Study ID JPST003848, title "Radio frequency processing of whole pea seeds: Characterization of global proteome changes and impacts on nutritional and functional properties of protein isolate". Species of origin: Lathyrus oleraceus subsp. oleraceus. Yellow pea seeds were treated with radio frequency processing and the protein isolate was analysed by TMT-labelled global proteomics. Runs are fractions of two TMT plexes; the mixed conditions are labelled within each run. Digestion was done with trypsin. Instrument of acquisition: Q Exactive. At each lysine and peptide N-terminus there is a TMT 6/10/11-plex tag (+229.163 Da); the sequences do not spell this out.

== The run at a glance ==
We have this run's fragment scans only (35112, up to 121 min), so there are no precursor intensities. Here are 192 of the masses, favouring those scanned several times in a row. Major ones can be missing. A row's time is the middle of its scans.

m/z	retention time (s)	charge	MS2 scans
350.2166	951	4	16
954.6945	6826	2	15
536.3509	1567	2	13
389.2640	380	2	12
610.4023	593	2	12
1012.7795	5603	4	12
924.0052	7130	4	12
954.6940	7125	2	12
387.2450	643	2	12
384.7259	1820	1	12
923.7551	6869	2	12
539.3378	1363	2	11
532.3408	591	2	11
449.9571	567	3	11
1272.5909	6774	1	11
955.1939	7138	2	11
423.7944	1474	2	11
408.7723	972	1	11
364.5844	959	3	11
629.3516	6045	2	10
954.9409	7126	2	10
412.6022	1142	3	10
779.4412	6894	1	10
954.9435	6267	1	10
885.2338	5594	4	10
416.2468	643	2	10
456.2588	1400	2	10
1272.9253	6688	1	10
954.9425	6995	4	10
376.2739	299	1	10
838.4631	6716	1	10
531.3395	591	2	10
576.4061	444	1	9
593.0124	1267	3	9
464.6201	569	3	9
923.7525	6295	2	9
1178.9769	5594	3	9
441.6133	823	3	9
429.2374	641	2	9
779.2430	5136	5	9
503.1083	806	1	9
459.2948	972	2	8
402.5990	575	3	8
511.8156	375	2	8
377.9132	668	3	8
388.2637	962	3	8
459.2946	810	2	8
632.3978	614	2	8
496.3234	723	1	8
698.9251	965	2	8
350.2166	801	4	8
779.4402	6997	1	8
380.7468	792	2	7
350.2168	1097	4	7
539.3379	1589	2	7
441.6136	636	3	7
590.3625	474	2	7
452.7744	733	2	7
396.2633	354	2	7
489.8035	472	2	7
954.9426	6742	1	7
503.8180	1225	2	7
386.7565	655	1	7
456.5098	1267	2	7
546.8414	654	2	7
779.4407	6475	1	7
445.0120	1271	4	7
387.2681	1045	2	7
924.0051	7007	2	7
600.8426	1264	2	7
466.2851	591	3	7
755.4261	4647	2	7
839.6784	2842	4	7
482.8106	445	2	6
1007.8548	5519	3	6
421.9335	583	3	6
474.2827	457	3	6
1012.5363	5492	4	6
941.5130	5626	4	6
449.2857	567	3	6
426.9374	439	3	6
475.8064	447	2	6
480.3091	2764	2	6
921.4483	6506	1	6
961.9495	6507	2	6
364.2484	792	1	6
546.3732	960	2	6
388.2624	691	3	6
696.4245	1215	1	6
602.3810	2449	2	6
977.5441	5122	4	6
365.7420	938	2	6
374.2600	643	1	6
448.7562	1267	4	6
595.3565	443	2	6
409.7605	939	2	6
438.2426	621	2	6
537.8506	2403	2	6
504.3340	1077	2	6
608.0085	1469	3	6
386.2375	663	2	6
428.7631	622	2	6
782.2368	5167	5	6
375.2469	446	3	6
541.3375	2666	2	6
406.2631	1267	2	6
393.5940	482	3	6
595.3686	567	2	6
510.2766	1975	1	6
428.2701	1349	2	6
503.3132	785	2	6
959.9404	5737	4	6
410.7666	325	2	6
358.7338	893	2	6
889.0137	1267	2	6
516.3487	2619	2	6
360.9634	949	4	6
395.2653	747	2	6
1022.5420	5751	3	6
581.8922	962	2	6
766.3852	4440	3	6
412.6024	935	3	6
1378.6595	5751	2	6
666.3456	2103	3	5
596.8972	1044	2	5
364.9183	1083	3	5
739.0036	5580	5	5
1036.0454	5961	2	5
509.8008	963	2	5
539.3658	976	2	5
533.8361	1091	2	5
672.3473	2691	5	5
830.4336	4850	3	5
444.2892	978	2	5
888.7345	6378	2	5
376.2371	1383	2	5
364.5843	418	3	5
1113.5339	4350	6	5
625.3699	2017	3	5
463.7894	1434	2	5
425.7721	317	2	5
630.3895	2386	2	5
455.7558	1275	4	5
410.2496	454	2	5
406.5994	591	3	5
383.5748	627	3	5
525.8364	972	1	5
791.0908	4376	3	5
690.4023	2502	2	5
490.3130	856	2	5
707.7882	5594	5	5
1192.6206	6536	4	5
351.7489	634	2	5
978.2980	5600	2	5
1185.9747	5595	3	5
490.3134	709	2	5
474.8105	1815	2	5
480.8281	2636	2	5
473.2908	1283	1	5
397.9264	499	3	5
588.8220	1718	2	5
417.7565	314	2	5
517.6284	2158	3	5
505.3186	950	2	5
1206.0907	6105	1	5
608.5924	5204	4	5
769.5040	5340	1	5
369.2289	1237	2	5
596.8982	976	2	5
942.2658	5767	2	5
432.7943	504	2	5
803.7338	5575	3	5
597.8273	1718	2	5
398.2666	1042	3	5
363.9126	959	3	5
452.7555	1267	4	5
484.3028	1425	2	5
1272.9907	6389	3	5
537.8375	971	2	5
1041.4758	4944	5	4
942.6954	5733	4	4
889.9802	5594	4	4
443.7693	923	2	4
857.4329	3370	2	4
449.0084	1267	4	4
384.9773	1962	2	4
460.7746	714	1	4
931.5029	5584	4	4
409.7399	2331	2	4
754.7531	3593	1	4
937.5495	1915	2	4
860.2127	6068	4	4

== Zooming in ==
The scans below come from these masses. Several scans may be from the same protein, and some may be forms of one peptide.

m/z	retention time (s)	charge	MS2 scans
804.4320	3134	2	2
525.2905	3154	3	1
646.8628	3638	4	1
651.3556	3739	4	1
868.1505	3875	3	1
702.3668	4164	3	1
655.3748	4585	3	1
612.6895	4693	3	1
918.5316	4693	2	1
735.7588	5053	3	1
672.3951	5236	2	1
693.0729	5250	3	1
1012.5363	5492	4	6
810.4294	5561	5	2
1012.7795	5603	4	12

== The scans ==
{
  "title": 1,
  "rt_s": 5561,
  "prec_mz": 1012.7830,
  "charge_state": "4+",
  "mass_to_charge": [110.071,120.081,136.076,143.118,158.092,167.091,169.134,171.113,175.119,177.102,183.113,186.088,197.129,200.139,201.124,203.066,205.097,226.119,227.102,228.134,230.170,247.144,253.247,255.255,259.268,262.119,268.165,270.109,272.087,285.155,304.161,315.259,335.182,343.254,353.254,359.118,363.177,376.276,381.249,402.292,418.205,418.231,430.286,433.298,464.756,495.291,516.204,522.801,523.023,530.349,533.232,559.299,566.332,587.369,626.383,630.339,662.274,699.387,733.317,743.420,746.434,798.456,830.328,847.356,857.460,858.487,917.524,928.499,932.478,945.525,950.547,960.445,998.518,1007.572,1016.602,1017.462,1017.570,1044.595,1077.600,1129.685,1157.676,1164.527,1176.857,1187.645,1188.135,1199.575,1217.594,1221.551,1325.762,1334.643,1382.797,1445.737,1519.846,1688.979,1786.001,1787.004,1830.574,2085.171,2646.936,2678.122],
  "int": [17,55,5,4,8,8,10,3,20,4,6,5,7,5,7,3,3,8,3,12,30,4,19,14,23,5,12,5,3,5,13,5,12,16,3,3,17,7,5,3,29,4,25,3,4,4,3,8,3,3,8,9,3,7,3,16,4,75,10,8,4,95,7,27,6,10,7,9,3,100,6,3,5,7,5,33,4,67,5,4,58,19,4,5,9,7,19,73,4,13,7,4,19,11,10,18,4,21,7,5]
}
Peak labels: Imm-H = 110.071, Imm-F = 120.081, int(VA-CO) = 143.118, y1-NH3+ = 158.092, int(PV-CO) = 169.134, int(VA) = 171.113, y1+ = 175.119, int(GF-CO) = 177.102, int(NA) = 186.088, int(PV) = 197.129, int(IN-CO) = 200.139, int(SD) = 203.066, int(GF) = 205.097, int(PAG) = 226.119, int(IN) = 228.134, tag ion = 230.170, int(VF) = 247.144, int(GFG) = 262.119, int(PVA) = 268.165, int(PGD) = 270.109, int(GIN) = 285.155, y2+ = 304.161, a1+ = 315.259, b1+ = 343.254, int(EN(deam)N) = 359.118, int(PAGH) = 363.177, int(VIPA) = 381.249, a2+ = 402.292, y3+ = 418.205, b2+ = 430.286, int(PVAIN) = 495.291, y4-NH3+ = 516.204, y4+ = 533.232, int(PAGHPV) = 559.299, int(PVAINA) = 566.332, y5+ = 662.274, b5+ = 699.387, y6+ = 733.317, b6+ = 798.456, y7-NH3+ = 830.328, y7+ = 847.356, b15++ = 858.487, a7+ = 917.524, b7+ = 945.525, b17++ = 950.547, y8+ = 960.445, b18++ = 1007.572, a8+ = 1016.602, y9+ = 1017.462, b8+ = 1044.595, b20-H2O++ = 1077.600, a9+ = 1129.685, b9+ = 1157.676, y10+ = 1164.527, b22++ = 1187.645, y11+ = 1221.551, b11+ = 1325.762, y12+ = 1334.643, b12+ = 1382.797, b13+ = 1519.846, b16+ = 1787.004, b19+ = 2085.171
Match: LSPGDVFVIPAGHPVAINASSDLNLIGFGINAEN(deam)NER
Match probability: 0.85
Lower-ranked matches: LSPGDVFVIPAGHPVAINASSDLNLIGFGINAENN(deam)ER [0.10]

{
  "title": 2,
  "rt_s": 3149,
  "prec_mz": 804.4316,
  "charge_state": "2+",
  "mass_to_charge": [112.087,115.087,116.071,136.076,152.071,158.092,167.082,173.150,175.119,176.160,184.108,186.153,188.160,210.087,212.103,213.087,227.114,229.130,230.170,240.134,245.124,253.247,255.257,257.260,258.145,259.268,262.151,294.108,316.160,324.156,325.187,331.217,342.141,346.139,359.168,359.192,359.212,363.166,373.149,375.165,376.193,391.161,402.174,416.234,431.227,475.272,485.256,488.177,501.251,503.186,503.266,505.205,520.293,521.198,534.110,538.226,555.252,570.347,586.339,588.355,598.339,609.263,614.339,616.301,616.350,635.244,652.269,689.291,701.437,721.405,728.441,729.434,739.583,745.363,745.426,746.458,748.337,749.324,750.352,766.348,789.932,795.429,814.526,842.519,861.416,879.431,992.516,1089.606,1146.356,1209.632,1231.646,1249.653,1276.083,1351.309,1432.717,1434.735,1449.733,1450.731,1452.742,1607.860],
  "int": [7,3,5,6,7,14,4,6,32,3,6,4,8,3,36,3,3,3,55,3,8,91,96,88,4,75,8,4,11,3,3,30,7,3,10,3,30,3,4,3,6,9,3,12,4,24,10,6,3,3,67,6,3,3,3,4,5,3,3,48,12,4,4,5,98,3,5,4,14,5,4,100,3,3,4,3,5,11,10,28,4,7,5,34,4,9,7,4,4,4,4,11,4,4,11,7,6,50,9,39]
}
Peak labels: no ion series assigned
Match: no confident match

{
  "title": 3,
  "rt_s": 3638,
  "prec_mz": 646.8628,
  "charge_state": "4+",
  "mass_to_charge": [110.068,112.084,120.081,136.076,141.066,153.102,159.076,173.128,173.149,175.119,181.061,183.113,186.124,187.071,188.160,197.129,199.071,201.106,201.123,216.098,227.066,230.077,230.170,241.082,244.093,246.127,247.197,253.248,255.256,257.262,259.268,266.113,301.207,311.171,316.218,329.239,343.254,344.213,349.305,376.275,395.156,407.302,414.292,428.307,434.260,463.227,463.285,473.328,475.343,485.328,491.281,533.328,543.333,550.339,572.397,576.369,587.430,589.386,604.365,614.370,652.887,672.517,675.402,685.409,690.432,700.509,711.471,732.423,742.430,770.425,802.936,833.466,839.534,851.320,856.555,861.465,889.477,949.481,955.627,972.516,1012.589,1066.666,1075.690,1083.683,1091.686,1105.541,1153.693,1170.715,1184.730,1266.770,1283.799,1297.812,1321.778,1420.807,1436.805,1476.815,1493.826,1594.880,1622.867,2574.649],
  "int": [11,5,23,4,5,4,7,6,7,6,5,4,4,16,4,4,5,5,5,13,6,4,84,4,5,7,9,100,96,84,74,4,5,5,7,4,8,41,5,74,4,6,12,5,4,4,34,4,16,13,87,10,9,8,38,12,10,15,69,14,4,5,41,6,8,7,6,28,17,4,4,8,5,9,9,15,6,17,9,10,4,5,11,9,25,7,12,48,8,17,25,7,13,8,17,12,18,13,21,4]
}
Peak labels: Imm-F = 120.081, tag ion = 230.170, a1+ = 316.218, b1+ = 344.213, y1+ = 376.275, a2+ = 463.285, y2+ = 475.343, b2+ = 491.281, y3+ = 572.397, a3+ = 576.369, b3+ = 604.365, b4+ = 675.402, y4-NH3+ = 711.471, b5+ = 732.423, a6+ = 833.466, y5+ = 839.534, b6+ = 861.465, y7+ = 1066.666, b8+ = 1105.541, y8+ = 1153.693, y9+ = 1266.770
Match: NFLAGEEDNVISQVE(-h2o)RPVK
Match probability: 0.75
Lower-ranked matches: NFLAGEEDNVIS(-h2o)QVERPVK [0.15]

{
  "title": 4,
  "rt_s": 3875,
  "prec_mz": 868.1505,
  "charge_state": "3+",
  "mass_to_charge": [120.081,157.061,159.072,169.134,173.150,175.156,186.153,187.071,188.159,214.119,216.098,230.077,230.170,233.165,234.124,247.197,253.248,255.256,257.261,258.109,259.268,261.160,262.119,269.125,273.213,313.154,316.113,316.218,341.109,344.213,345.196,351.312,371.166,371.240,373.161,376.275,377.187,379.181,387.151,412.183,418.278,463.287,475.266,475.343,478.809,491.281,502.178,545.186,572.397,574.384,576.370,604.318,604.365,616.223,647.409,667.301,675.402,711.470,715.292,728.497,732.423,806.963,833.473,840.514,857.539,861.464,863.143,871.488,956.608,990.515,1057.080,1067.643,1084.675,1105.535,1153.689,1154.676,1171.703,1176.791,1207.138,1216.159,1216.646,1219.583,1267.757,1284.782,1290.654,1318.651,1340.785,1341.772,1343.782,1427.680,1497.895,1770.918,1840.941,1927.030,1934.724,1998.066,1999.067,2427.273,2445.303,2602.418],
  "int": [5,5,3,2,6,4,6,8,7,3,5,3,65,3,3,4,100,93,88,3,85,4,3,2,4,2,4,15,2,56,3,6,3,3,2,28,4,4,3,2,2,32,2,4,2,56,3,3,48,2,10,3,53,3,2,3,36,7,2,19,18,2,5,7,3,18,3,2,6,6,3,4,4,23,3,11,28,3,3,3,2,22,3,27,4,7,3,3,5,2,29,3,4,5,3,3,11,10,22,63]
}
Peak labels: Imm-F = 120.081, int(GE) = 187.071, int(NV) = 214.119, int(SQ) = 216.098, int(DN) = 230.077, tag ion = 230.170, int(FL-CO) = 233.165, int(AGE) = 258.109, int(FL) = 261.160, int(GEE) = 316.113, a1+ = 316.218, b1+ = 344.213, y1+ = 376.275, int(AGEE) = 387.151, a2+ = 463.287, y2+ = 475.343, y6++ = 478.809, b2+ = 491.281, y3+ = 572.397, a3+ = 576.370, b3+ = 604.365, a4+ = 647.409, b4+ = 675.402, y4-NH3+ = 711.470, y4+ = 728.497, b5+ = 732.423, y12++ = 806.963, a6+ = 833.473, y5-NH3+ = 840.514, y5+ = 857.539, b6+ = 861.464, y13++ = 871.488, y6+ = 956.608, b7+ = 990.515, y7-NH3+ = 1067.643, y7+ = 1084.675, b8+ = 1105.535, y8-H2O+ = 1153.689, y8-NH3+ = 1154.676, y8+ = 1171.703, b9+ = 1219.583, y9-NH3+ = 1267.757, y9+ = 1284.782, a10+ = 1290.654, b10+ = 1318.651, y11+ = 1497.895, y16+ = 1999.067, parent+ = 2602.418
Match: NFLAGEEDNVISQVERPVK
Match probability: 0.99

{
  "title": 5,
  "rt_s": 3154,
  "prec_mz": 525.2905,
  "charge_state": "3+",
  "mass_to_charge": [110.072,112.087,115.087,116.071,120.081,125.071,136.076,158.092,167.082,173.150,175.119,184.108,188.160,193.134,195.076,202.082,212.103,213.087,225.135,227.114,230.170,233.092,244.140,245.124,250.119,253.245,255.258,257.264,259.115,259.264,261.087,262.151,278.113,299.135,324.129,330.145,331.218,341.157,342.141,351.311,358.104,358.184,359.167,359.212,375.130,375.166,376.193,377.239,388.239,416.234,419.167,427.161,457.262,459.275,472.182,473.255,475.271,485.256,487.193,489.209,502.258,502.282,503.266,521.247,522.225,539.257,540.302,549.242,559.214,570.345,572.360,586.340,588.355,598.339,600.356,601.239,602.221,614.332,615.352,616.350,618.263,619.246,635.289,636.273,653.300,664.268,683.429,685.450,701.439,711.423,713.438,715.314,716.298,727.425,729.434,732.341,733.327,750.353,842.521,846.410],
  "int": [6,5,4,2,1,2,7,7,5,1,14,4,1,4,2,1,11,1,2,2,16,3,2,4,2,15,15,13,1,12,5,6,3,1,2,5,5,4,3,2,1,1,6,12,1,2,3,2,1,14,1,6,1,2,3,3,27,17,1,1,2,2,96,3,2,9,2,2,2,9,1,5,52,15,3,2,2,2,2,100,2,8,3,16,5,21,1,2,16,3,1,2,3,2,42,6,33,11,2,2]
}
Peak labels: no ion series assigned
Match: no peptide assigned

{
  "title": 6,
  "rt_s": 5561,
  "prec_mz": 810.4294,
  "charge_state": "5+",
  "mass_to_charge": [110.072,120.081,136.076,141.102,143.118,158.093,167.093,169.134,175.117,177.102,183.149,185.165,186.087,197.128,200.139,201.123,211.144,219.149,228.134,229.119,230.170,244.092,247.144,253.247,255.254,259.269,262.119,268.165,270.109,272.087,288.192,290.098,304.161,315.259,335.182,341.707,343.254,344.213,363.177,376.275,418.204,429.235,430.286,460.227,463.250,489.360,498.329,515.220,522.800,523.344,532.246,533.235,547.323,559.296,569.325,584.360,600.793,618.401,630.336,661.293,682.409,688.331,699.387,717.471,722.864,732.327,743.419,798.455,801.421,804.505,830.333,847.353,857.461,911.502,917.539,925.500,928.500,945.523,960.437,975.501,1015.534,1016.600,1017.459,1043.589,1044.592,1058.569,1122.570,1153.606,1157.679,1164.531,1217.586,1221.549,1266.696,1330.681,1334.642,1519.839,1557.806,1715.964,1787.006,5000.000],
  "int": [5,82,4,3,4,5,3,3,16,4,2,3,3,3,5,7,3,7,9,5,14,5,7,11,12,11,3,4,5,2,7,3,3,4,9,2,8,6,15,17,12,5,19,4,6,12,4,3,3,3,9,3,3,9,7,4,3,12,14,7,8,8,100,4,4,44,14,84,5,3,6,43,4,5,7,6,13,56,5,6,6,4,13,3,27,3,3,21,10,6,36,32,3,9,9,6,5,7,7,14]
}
The same neutral mass as scan 1, in a different charge state and at about the same time. A modification may sit on another residue here, which would move the fragments between the two sites. The peaks in common include scan 1's y2+, y3+, y7+, y8+, y9+, y10+, y11+ and y12+.
Peak labels: Imm-H = 110.072, Imm-F = 120.081, y1-NH3+ = 158.093, int(PV-CO) = 169.134, y1+ = 175.117, int(IP-CO) = 183.149, int(NA) = 186.087, int(PV) = 197.128, int(IN-CO) = 200.139, int(DL-CO) = 201.123, int(IP) = 211.144, int(VF-CO) = 219.149, int(IN) = 228.134, int(DL) = 229.119, tag ion = 230.170, int(EN) = 244.092, int(VF) = 247.144, int(GFG) = 262.119, int(PVA) = 268.165, int(PGD) = 270.109, int(SSD-H2O) = 272.087, int(SSD) = 290.098, y2+ = 304.161, a1+ = 315.259, b1+ = 343.254, int(PAGH) = 363.177, y3+ = 418.204, b2+ = 430.286, int(PAGHP) = 460.227, y4-NH3+ = 515.220, y4+ = 532.246, int(PAGHPV) = 559.296, b4+ = 584.360, y5+ = 661.293, b5+ = 699.387, y6+ = 732.327, b6+ = 798.455, y7-NH3+ = 830.333, y7+ = 847.353, b7+ = 945.523, y8+ = 960.437, a8+ = 1016.600, y9+ = 1017.459, b8+ = 1044.592, b9+ = 1157.679, y10+ = 1164.531, y11+ = 1221.549, y12+ = 1334.642, b13+ = 1519.839, b15+ = 1715.964, b16+ = 1787.006
Match: LSPGDVFVIPAGHPVAINASSDLNLIGFGIN(deam)AENNER
Match probability: 0.99

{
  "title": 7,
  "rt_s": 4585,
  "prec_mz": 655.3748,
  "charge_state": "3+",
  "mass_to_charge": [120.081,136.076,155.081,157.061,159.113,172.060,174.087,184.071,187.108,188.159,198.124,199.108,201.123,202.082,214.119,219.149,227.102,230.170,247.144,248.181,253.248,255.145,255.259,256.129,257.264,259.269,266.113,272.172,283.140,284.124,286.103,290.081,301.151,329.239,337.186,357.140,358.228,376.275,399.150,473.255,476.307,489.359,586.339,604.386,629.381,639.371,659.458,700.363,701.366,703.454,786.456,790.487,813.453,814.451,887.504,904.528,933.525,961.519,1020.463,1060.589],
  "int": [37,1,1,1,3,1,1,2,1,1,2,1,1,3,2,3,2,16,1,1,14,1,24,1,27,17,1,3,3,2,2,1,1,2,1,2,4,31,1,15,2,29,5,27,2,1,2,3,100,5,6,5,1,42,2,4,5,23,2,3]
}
Peak labels: Imm-F = 120.081, int(SV-CO) = 159.113, int(NS-CO) = 174.087, int(NS-H2O) = 184.071, int(SV) = 187.108, int(NS) = 202.082, int(VN) = 214.119, int(FV-CO) = 219.149, tag ion = 230.170, int(FV) = 247.144, int(VNS-H2O) = 283.140, int(VNS) = 301.151, b1+ = 358.228, y1+ = 376.275, b2+ = 473.255, y2+ = 489.359, b3+ = 586.339, y3+ = 604.386, b4+ = 701.366, y4+ = 703.454, a5+ = 786.456, y5+ = 790.487, b5+ = 814.451, y6-NH3+ = 887.504, y6+ = 904.528, a6+ = 933.525, b6+ = 961.519, b7+ = 1060.589
Match: QDLDLFVNSVDLK
Match probability: 0.50
Lower-ranked matches: QDLDIFVNSVDIK [0.50]

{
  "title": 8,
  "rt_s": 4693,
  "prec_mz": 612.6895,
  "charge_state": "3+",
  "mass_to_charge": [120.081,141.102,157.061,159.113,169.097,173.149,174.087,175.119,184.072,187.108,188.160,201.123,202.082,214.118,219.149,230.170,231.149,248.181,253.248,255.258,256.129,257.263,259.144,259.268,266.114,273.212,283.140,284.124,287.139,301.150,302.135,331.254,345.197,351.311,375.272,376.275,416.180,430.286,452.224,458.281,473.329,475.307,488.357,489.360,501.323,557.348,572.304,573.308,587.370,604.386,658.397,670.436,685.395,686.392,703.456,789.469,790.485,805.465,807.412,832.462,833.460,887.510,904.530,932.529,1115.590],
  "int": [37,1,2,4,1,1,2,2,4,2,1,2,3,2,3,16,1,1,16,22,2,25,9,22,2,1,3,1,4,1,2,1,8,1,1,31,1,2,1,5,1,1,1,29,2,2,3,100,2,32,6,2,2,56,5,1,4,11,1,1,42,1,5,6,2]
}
Peak labels: Imm-F = 120.081, int(SV-CO) = 159.113, int(SV-H2O) = 169.097, int(NS-CO) = 174.087, int(NS-H2O) = 184.072, int(SV) = 187.108, int(NS) = 202.082, int(VN) = 214.118, tag ion = 230.170, int(VNS-H2O) = 283.140, int(SVD-H2O) = 284.124, int(VNS) = 301.150, int(SVD) = 302.135, b1+ = 345.197, y1+ = 376.275, int(NSVD) = 416.180, a2+ = 430.286, b2+ = 458.281, y2+ = 489.360, b3+ = 573.308, y3+ = 604.386, a4+ = 658.397, b4+ = 686.392, y4+ = 703.456, y5+ = 790.485, a5+ = 805.465, b5+ = 833.460, y6-NH3+ = 887.510, y6+ = 904.530, b6+ = 932.529, b8-H2O+ = 1115.590
Match: DLDLFVNSVDLK
Match probability: 0.50
Lower-ranked matches: DLDIFVNSVDIK [0.50]

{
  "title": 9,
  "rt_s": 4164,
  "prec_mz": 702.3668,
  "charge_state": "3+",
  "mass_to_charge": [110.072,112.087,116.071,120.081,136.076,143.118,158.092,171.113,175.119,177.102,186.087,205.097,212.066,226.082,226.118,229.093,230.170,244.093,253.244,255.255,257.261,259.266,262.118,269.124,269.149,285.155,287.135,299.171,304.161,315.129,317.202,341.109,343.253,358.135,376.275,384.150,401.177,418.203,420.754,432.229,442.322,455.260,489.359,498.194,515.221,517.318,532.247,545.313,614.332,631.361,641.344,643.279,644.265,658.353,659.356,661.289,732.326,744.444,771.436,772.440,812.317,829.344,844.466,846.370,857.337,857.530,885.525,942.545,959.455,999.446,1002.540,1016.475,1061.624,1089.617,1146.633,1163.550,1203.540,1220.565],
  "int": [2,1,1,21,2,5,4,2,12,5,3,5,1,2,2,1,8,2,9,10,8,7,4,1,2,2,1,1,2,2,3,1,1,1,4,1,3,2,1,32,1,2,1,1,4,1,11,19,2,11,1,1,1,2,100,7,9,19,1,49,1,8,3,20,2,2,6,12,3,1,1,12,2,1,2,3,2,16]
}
Against scan 1, the neutral mass is about 1943.02 Da lighter. The peaks in common include scan 1's y1+, y2+ and y3+.
Peak labels: Imm-R-NH3 = 112.087, Imm-F = 120.081, int(IG-CO) = 143.118, y1-NH3+ = 158.092, int(IG) = 171.113, y1+ = 175.119, int(GF-CO) = 177.102, int(NA) = 186.087, int(GF) = 205.097, int(EN-H2O) = 226.082, int(NN) = 229.093, tag ion = 230.170, int(EN) = 244.093, int(GFG) = 262.118, int(GIN) = 285.155, y2-NH3+ = 287.135, int(INA) = 299.171, y2+ = 304.161, int(NAE) = 315.129, b1+ = 317.202, int(ENN) = 358.135, y3-NH3+ = 401.177, y3+ = 418.203, b2+ = 432.229, y4-NH3+ = 515.221, a3+ = 517.318, y4+ = 532.247, b3+ = 545.313, a4+ = 631.361, b4-H2O+ = 641.344, y5-H2O+ = 643.279, y5-NH3+ = 644.265, b4+ = 659.356, y5+ = 661.289, y6+ = 732.326, a5+ = 744.444, b5+ = 772.440, y7-NH3+ = 829.344, y7+ = 846.370, a6+ = 857.530, b6+ = 885.525, b7+ = 942.545, y8+ = 959.455, y9-NH3+ = 999.446, y9+ = 1016.475, a8+ = 1061.624, b8+ = 1089.617, b9+ = 1146.633, y10+ = 1163.550, y11-NH3+ = 1203.540, y11+ = 1220.565
Match: SDLNLIGFGINAENNER
Match probability: 0.99

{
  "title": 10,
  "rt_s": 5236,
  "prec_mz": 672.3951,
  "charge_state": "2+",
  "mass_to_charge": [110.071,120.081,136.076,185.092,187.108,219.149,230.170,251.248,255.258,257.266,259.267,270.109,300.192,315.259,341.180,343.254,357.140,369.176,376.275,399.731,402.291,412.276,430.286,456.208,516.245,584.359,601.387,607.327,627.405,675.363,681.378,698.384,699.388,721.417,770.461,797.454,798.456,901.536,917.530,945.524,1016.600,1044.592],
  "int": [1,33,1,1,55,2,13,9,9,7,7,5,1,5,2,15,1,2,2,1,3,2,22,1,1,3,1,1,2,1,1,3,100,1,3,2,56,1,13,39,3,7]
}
Relative to scan 1, this peptide measures about 2704.33 Da lighter. Shared peaks include that scan's b1+, b2+, b5+, b6+, b7+ and b8+.
Peak labels: Imm-F = 120.081, int(SP) = 185.092, y2+ = 187.108, tag ion = 230.170, int(PGD) = 270.109, y3+ = 300.192, a1+ = 315.259, b1+ = 343.254, int(SPGD) = 357.140, int(PGDV) = 369.176, a2+ = 402.291, b2-H2O+ = 412.276, b2+ = 430.286, int(PGDVF) = 516.245, b4+ = 584.359, b5-H2O+ = 681.378, b5+ = 699.388, a6+ = 770.461, b6+ = 798.456, a7+ = 917.530, b7+ = 945.524, a8+ = 1016.600, b8+ = 1044.592
Match: LSPGDVFVIPA
Match probability: 0.99

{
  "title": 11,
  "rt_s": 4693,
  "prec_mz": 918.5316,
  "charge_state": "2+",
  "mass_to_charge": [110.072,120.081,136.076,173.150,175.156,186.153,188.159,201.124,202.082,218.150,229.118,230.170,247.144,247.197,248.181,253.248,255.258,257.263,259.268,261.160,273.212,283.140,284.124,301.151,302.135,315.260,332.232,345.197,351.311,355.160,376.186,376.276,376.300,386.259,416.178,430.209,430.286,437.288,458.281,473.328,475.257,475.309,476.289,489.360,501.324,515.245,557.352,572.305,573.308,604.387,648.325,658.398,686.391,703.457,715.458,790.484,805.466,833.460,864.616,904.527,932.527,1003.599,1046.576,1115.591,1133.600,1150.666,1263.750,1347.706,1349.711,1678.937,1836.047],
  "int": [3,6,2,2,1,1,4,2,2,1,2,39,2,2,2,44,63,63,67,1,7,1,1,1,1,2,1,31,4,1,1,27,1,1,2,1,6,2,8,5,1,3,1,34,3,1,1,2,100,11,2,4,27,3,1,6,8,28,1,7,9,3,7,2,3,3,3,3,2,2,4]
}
Peak labels: Imm-F = 120.081, int(LD-CO) = 201.124, int(NS) = 202.082, int(LD) = 229.118, tag ion = 230.170, int(FV) = 247.144, int(LF) = 261.160, int(VNS-H2O) = 283.140, int(SVD-H2O) = 284.124, int(VNS) = 301.151, int(SVD) = 302.135, b1+ = 345.197, int(DLF) = 376.186, y1+ = 376.276, int(NSVD) = 416.178, a2+ = 430.286, b2+ = 458.281, int(DLFV) = 475.257, y2+ = 489.360, b3+ = 573.308, y3+ = 604.387, a4+ = 658.398, b4+ = 686.391, y4+ = 703.457, y5+ = 790.484, a5+ = 805.466, b5+ = 833.460, y6+ = 904.527, b6+ = 932.527, y7+ = 1003.599, b7+ = 1046.576, b8-H2O+ = 1115.591, b8+ = 1133.600, y8+ = 1150.666, y9+ = 1263.750, b10+ = 1347.706, parent+ = 1836.047
Match: DLDLFVNSVDLK
Match probability: 0.50
Lower-ranked matches: DLDIFVNSVDIK [0.50]

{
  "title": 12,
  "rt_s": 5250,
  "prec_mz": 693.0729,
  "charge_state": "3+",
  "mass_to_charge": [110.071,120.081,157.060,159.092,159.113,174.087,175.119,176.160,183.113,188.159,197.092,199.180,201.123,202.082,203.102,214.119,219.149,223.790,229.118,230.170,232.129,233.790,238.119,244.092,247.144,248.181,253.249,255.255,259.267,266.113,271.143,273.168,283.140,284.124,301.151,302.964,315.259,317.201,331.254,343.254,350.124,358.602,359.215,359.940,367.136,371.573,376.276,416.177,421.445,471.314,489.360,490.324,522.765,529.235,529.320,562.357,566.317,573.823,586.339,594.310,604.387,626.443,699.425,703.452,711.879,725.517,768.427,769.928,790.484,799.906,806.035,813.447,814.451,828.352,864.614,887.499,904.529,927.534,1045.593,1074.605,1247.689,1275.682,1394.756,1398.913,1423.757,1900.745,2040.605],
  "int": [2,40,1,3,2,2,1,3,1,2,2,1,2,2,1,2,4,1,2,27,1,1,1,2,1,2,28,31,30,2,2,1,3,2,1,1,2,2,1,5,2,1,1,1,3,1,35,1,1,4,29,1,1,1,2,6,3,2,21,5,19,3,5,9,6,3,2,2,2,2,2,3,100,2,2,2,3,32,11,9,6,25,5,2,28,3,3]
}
Peak labels: Imm-F = 120.081, int(NS-CO) = 174.087, int(DL-CO) = 201.123, int(NS) = 202.082, int(VN) = 214.119, int(FV-CO) = 219.149, int(DL) = 229.118, tag ion = 230.170, int(QD) = 244.092, int(FV) = 247.144, int(VNS-H2O) = 283.140, int(VNS) = 301.151, a1+ = 315.259, b1+ = 343.254, y1+ = 376.276, int(NSVD) = 416.177, b2+ = 471.314, y2+ = 489.360, b3+ = 586.339, y3+ = 604.387, b4+ = 699.425, y4+ = 703.452, y5+ = 790.484, b5+ = 814.451, y6-NH3+ = 887.499, y6+ = 904.529, b6+ = 927.534, b7+ = 1074.605
Match: LQDLDLFVNSVDLK
Match probability: 0.50
Lower-ranked matches: LQDLDIFVNSVDIK [0.50]

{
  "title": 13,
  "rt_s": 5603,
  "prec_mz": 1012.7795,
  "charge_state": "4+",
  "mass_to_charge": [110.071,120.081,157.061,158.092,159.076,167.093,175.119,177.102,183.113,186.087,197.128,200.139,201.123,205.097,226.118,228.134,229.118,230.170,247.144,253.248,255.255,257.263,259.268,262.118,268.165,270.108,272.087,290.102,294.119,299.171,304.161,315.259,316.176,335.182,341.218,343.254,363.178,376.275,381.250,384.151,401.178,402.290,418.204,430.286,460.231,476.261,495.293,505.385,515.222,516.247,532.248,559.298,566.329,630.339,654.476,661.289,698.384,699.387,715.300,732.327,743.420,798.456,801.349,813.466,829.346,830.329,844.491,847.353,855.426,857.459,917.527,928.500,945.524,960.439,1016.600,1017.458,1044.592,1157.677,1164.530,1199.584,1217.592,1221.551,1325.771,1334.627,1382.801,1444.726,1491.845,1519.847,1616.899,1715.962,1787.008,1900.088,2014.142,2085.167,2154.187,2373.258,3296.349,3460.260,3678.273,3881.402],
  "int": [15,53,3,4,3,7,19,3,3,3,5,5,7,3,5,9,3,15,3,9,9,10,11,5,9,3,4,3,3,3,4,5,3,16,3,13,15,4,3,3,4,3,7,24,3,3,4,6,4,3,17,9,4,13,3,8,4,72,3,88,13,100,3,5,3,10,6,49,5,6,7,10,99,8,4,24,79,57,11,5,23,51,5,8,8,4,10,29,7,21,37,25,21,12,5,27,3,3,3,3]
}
The same precursor as scan 1. A modification may sit on another residue here, which would move the fragments between the two sites. Recurring here: scan 1's y2+, y3+, y7+, y8+, y9+, y10+, y11+ and y12+.
Peak labels: Imm-H = 110.071, Imm-F = 120.081, y1-NH3+ = 158.092, int(AS) = 159.076, y1+ = 175.119, int(GF-CO) = 177.102, int(NA) = 186.087, int(PV) = 197.128, int(IN-CO) = 200.139, int(DL-CO) = 201.123, int(GF) = 205.097, int(PAG) = 226.118, int(IN) = 228.134, int(DL) = 229.118, tag ion = 230.170, int(VF) = 247.144, int(GFG) = 262.118, int(PVA) = 268.165, int(PGD) = 270.108, int(AIN) = 299.171, y2+ = 304.161, a1+ = 315.259, int(LNL) = 341.218, b1+ = 343.254, int(PAGH) = 363.178, int(VIPA) = 381.250, y3-NH3+ = 401.178, a2+ = 402.290, y3+ = 418.204, b2+ = 430.286, int(PAGHP) = 460.231, int(PVAIN) = 495.293, y4-NH3+ = 515.222, int(PGDVF) = 516.247, y4+ = 532.248, int(PAGHPV) = 559.298, int(PVAINA) = 566.329, y5+ = 661.289, b5+ = 699.387, y6-NH3+ = 715.300, y6+ = 732.327, b6+ = 798.456, y7-H2O+ = 829.346, y7-NH3+ = 830.329, y7+ = 847.353, a7+ = 917.527, b7+ = 945.524, y8+ = 960.439, a8+ = 1016.600, y9+ = 1017.458, b8+ = 1044.592, b9+ = 1157.677, y10+ = 1164.530, y11+ = 1221.551, b11+ = 1325.771, y12+ = 1334.627, a13+ = 1491.845, b13+ = 1519.847, b14+ = 1616.899, b15+ = 1715.962, b16+ = 1787.008, b17+ = 1900.088, b18+ = 2014.142, b19+ = 2085.167, b20-H2O+ = 2154.187
Match: LSPGDVFVIPAGHPVAINASSDLNLIGFGIN(deam)AENNER
Match probability: 0.99

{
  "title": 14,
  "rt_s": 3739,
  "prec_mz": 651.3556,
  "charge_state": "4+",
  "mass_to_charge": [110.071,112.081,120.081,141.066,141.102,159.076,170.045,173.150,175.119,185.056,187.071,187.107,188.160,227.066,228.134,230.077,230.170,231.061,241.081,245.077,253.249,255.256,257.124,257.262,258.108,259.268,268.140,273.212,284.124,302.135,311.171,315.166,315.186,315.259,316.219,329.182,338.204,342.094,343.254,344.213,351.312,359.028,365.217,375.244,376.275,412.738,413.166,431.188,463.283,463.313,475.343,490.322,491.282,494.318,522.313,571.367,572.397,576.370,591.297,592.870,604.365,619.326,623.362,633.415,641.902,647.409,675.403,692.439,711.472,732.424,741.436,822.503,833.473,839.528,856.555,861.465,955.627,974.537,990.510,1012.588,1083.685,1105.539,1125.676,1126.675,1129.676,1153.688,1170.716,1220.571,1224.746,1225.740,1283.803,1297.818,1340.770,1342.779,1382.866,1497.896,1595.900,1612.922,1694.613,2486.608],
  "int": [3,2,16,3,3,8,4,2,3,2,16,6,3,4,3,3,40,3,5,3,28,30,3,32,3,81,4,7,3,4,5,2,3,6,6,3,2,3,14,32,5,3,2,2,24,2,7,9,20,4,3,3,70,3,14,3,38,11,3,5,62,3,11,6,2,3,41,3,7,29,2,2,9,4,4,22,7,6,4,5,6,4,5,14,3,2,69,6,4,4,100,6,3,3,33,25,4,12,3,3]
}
Same neutral mass as scan 4, in a different charge state, but 2 min earlier. Recurring here: scan 4's b5+, b6+, b7+, b8+, y1+, y2+, y3+ and y11+.
Peak labels: Imm-F = 120.081, tag ion = 230.170, int(AGE) = 258.108, int(ISQ-H2O) = 311.171, int(SQV) = 315.166, a1+ = 316.219, int(ISQ) = 329.182, b1+ = 344.213, y1+ = 376.275, a2+ = 463.283, y2+ = 475.343, b2+ = 491.282, y3+ = 572.397, a3+ = 576.370, b3+ = 604.365, a4+ = 647.409, b4+ = 675.403, y4-NH3+ = 711.472, b5+ = 732.424, a6+ = 833.473, y5-H2O+ = 839.528, b6+ = 861.465, b7+ = 990.510, b8+ = 1105.539, y8-H2O+ = 1153.688, y11+ = 1497.896, y12-NH3+ = 1595.900, y12+ = 1612.922
Match: NFLAGEEDNVISQVERPVK
Match probability: 0.90

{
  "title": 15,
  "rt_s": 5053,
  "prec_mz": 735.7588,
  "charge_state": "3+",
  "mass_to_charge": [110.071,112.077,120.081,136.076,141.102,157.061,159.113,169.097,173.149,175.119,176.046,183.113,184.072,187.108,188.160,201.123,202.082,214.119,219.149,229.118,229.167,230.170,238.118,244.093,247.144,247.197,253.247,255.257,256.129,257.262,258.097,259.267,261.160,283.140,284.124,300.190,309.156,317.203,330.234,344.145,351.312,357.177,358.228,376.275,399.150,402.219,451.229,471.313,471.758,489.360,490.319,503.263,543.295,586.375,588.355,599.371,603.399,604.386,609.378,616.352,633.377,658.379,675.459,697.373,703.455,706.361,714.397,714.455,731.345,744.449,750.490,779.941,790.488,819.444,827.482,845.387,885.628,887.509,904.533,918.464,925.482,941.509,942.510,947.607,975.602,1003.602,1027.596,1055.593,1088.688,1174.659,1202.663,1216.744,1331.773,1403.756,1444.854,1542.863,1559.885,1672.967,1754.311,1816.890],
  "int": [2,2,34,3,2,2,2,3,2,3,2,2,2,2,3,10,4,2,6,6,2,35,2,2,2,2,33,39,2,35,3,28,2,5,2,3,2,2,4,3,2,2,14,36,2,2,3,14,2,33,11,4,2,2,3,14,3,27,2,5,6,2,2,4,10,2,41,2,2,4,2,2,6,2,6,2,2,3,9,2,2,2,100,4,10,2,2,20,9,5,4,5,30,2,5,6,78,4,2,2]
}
Peak labels: Imm-F = 120.081, int(SV-CO) = 159.113, int(SV-H2O) = 169.097, int(NS-H2O) = 184.072, int(SV) = 187.108, int(DL-CO) = 201.123, int(NS) = 202.082, int(VN) = 214.119, int(FV-CO) = 219.149, int(DL) = 229.118, tag ion = 230.170, int(QD) = 244.093, int(FV) = 247.144, int(LF) = 261.160, a1+ = 330.234, int(DLD) = 344.145, int(LQD) = 357.177, b1+ = 358.228, y1+ = 376.275, b2+ = 471.313, y2+ = 489.360, y3-H2O+ = 586.375, b3+ = 599.371, y3+ = 604.386, b4-NH3+ = 697.373, y4+ = 703.455, b4+ = 714.397, y5+ = 790.488, b5+ = 827.482, y6-NH3+ = 887.509, y6+ = 904.533, b6-NH3+ = 925.482, b6+ = 942.510, y7+ = 1003.602, a7+ = 1027.596, b7+ = 1055.593, a8+ = 1174.659, b8+ = 1202.663
Match: QLQDLDLFVNSVDLK
Match probability: 0.50
Lower-ranked matches: QLQDLDIFVNSVDIK [0.50]

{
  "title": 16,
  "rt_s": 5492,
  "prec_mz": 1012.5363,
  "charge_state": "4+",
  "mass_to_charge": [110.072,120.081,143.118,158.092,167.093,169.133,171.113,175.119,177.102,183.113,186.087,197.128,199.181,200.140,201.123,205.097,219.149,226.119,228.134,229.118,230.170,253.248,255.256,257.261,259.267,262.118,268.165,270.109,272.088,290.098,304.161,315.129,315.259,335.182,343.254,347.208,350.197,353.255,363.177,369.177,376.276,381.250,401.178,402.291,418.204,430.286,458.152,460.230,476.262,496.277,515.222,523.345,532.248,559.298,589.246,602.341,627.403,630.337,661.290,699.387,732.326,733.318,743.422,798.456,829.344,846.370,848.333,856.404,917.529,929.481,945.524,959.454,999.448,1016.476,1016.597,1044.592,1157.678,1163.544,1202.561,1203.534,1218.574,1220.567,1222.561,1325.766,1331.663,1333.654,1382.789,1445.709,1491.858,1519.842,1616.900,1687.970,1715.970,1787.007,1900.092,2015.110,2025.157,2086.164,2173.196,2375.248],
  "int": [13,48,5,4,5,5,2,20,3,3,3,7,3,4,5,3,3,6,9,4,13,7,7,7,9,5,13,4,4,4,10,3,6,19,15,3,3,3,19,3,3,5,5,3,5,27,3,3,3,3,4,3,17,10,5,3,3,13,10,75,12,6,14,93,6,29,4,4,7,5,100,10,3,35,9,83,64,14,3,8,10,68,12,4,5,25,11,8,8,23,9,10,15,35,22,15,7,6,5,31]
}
Compared with scan 13, the neutral mass is about 0.97 Da lighter. The peaks in common include that scan's b16+, b17+, y1+, y2+, y3+, y4+, y5+ and y6+. Shifted by that mass: scan 13's y7+ to 846.370, y8+ to 959.454, y9+ to 1016.476, y10+ to 1163.544, y11+ to 1220.567.
Peak labels: Imm-H = 110.072, Imm-F = 120.081, int(VA-CO) = 143.118, y1-NH3+ = 158.092, int(PV-CO) = 169.133, int(VA) = 171.113, y1+ = 175.119, int(GF-CO) = 177.102, int(NA) = 186.087, int(PV) = 197.128, int(IN-CO) = 200.140, int(DL-CO) = 201.123, int(GF) = 205.097, int(PAG) = 226.119, int(IN) = 228.134, int(DL) = 229.118, tag ion = 230.170, int(GFG) = 262.118, int(PVA) = 268.165, int(PGD) = 270.109, int(SSD-H2O) = 272.088, int(SSD) = 290.098, y2+ = 304.161, int(NAE) = 315.129, a1+ = 315.259, b1+ = 343.254, int(PAGH) = 363.177, int(PGDV) = 369.177, int(VIPA) = 381.250, y3-NH3+ = 401.178, a2+ = 402.291, y3+ = 418.204, b2+ = 430.286, int(PAGHP) = 460.230, y4-NH3+ = 515.222, y4+ = 532.248, int(PAGHPV) = 559.298, y5+ = 661.290, b5+ = 699.387, y6+ = 732.326, b6+ = 798.456, y7-NH3+ = 829.344, y7+ = 846.370, a7+ = 917.529, b7+ = 945.524, y8+ = 959.454, y9-NH3+ = 999.448, y9+ = 1016.476, a8+ = 1016.597, b8+ = 1044.592, b9+ = 1157.678, y10+ = 1163.544, y11-H2O+ = 1202.561, y11-NH3+ = 1203.534, y11+ = 1220.567, b11+ = 1325.766, y12+ = 1333.654, b12+ = 1382.789, a13+ = 1491.858, b13+ = 1519.842, b14+ = 1616.900, a15+ = 1687.970, b15+ = 1715.970, b16+ = 1787.007, b17+ = 1900.092
Match: LSPGDVFVIPAGHPVAINASSDLNLIGFGINAENNER
Match probability: 0.99

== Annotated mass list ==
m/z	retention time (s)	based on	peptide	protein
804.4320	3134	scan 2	unassigned	-
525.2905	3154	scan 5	unassigned	-
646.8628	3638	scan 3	NFLAGEEDNVISQVE(-h2o)RPVK (site uncertain)	vc-2
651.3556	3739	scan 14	NFLAGEEDNVISQVERPVK	vc-2
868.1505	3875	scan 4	NFLAGEEDNVISQVERPVK	vc-2
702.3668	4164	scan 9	SDLNLIGFGINAENNER	vc-2
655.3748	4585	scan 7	QDLDLFVNSVDLK (I or L uncertain)	vc-2
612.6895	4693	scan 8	DLDLFVNSVDLK (I or L uncertain)	vc-2
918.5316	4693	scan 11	DLDLFVNSVDLK (I or L uncertain)	vc-2
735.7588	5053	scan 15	QLQDLDLFVNSVDLK (I or L uncertain)	vc-2
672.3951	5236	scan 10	LSPGDVFVIPA	vc-2
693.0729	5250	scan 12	LQDLDLFVNSVDLK (I or L uncertain)	vc-2
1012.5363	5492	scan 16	LSPGDVFVIPAGHPVAINASSDLNLIGFGINAENNER	vc-2
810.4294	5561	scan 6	LSPGDVFVIPAGHPVAINASSDLNLIGFGIN(deam)AENNER	vc-2
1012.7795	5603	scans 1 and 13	LSPGDVFVIPAGHPVAINASSDLNLIGFGIN(deam)AENNER	vc-2

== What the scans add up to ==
- Scans 1, 3, 4, 6, 7, 8, 9, 10, 11, 12, 13, 14, 15 and 16: 8 peptides of Vicilin 47k (vc-2, D3VNE0). These scans cover residues 279-293 and 354-409 of its 441 residues.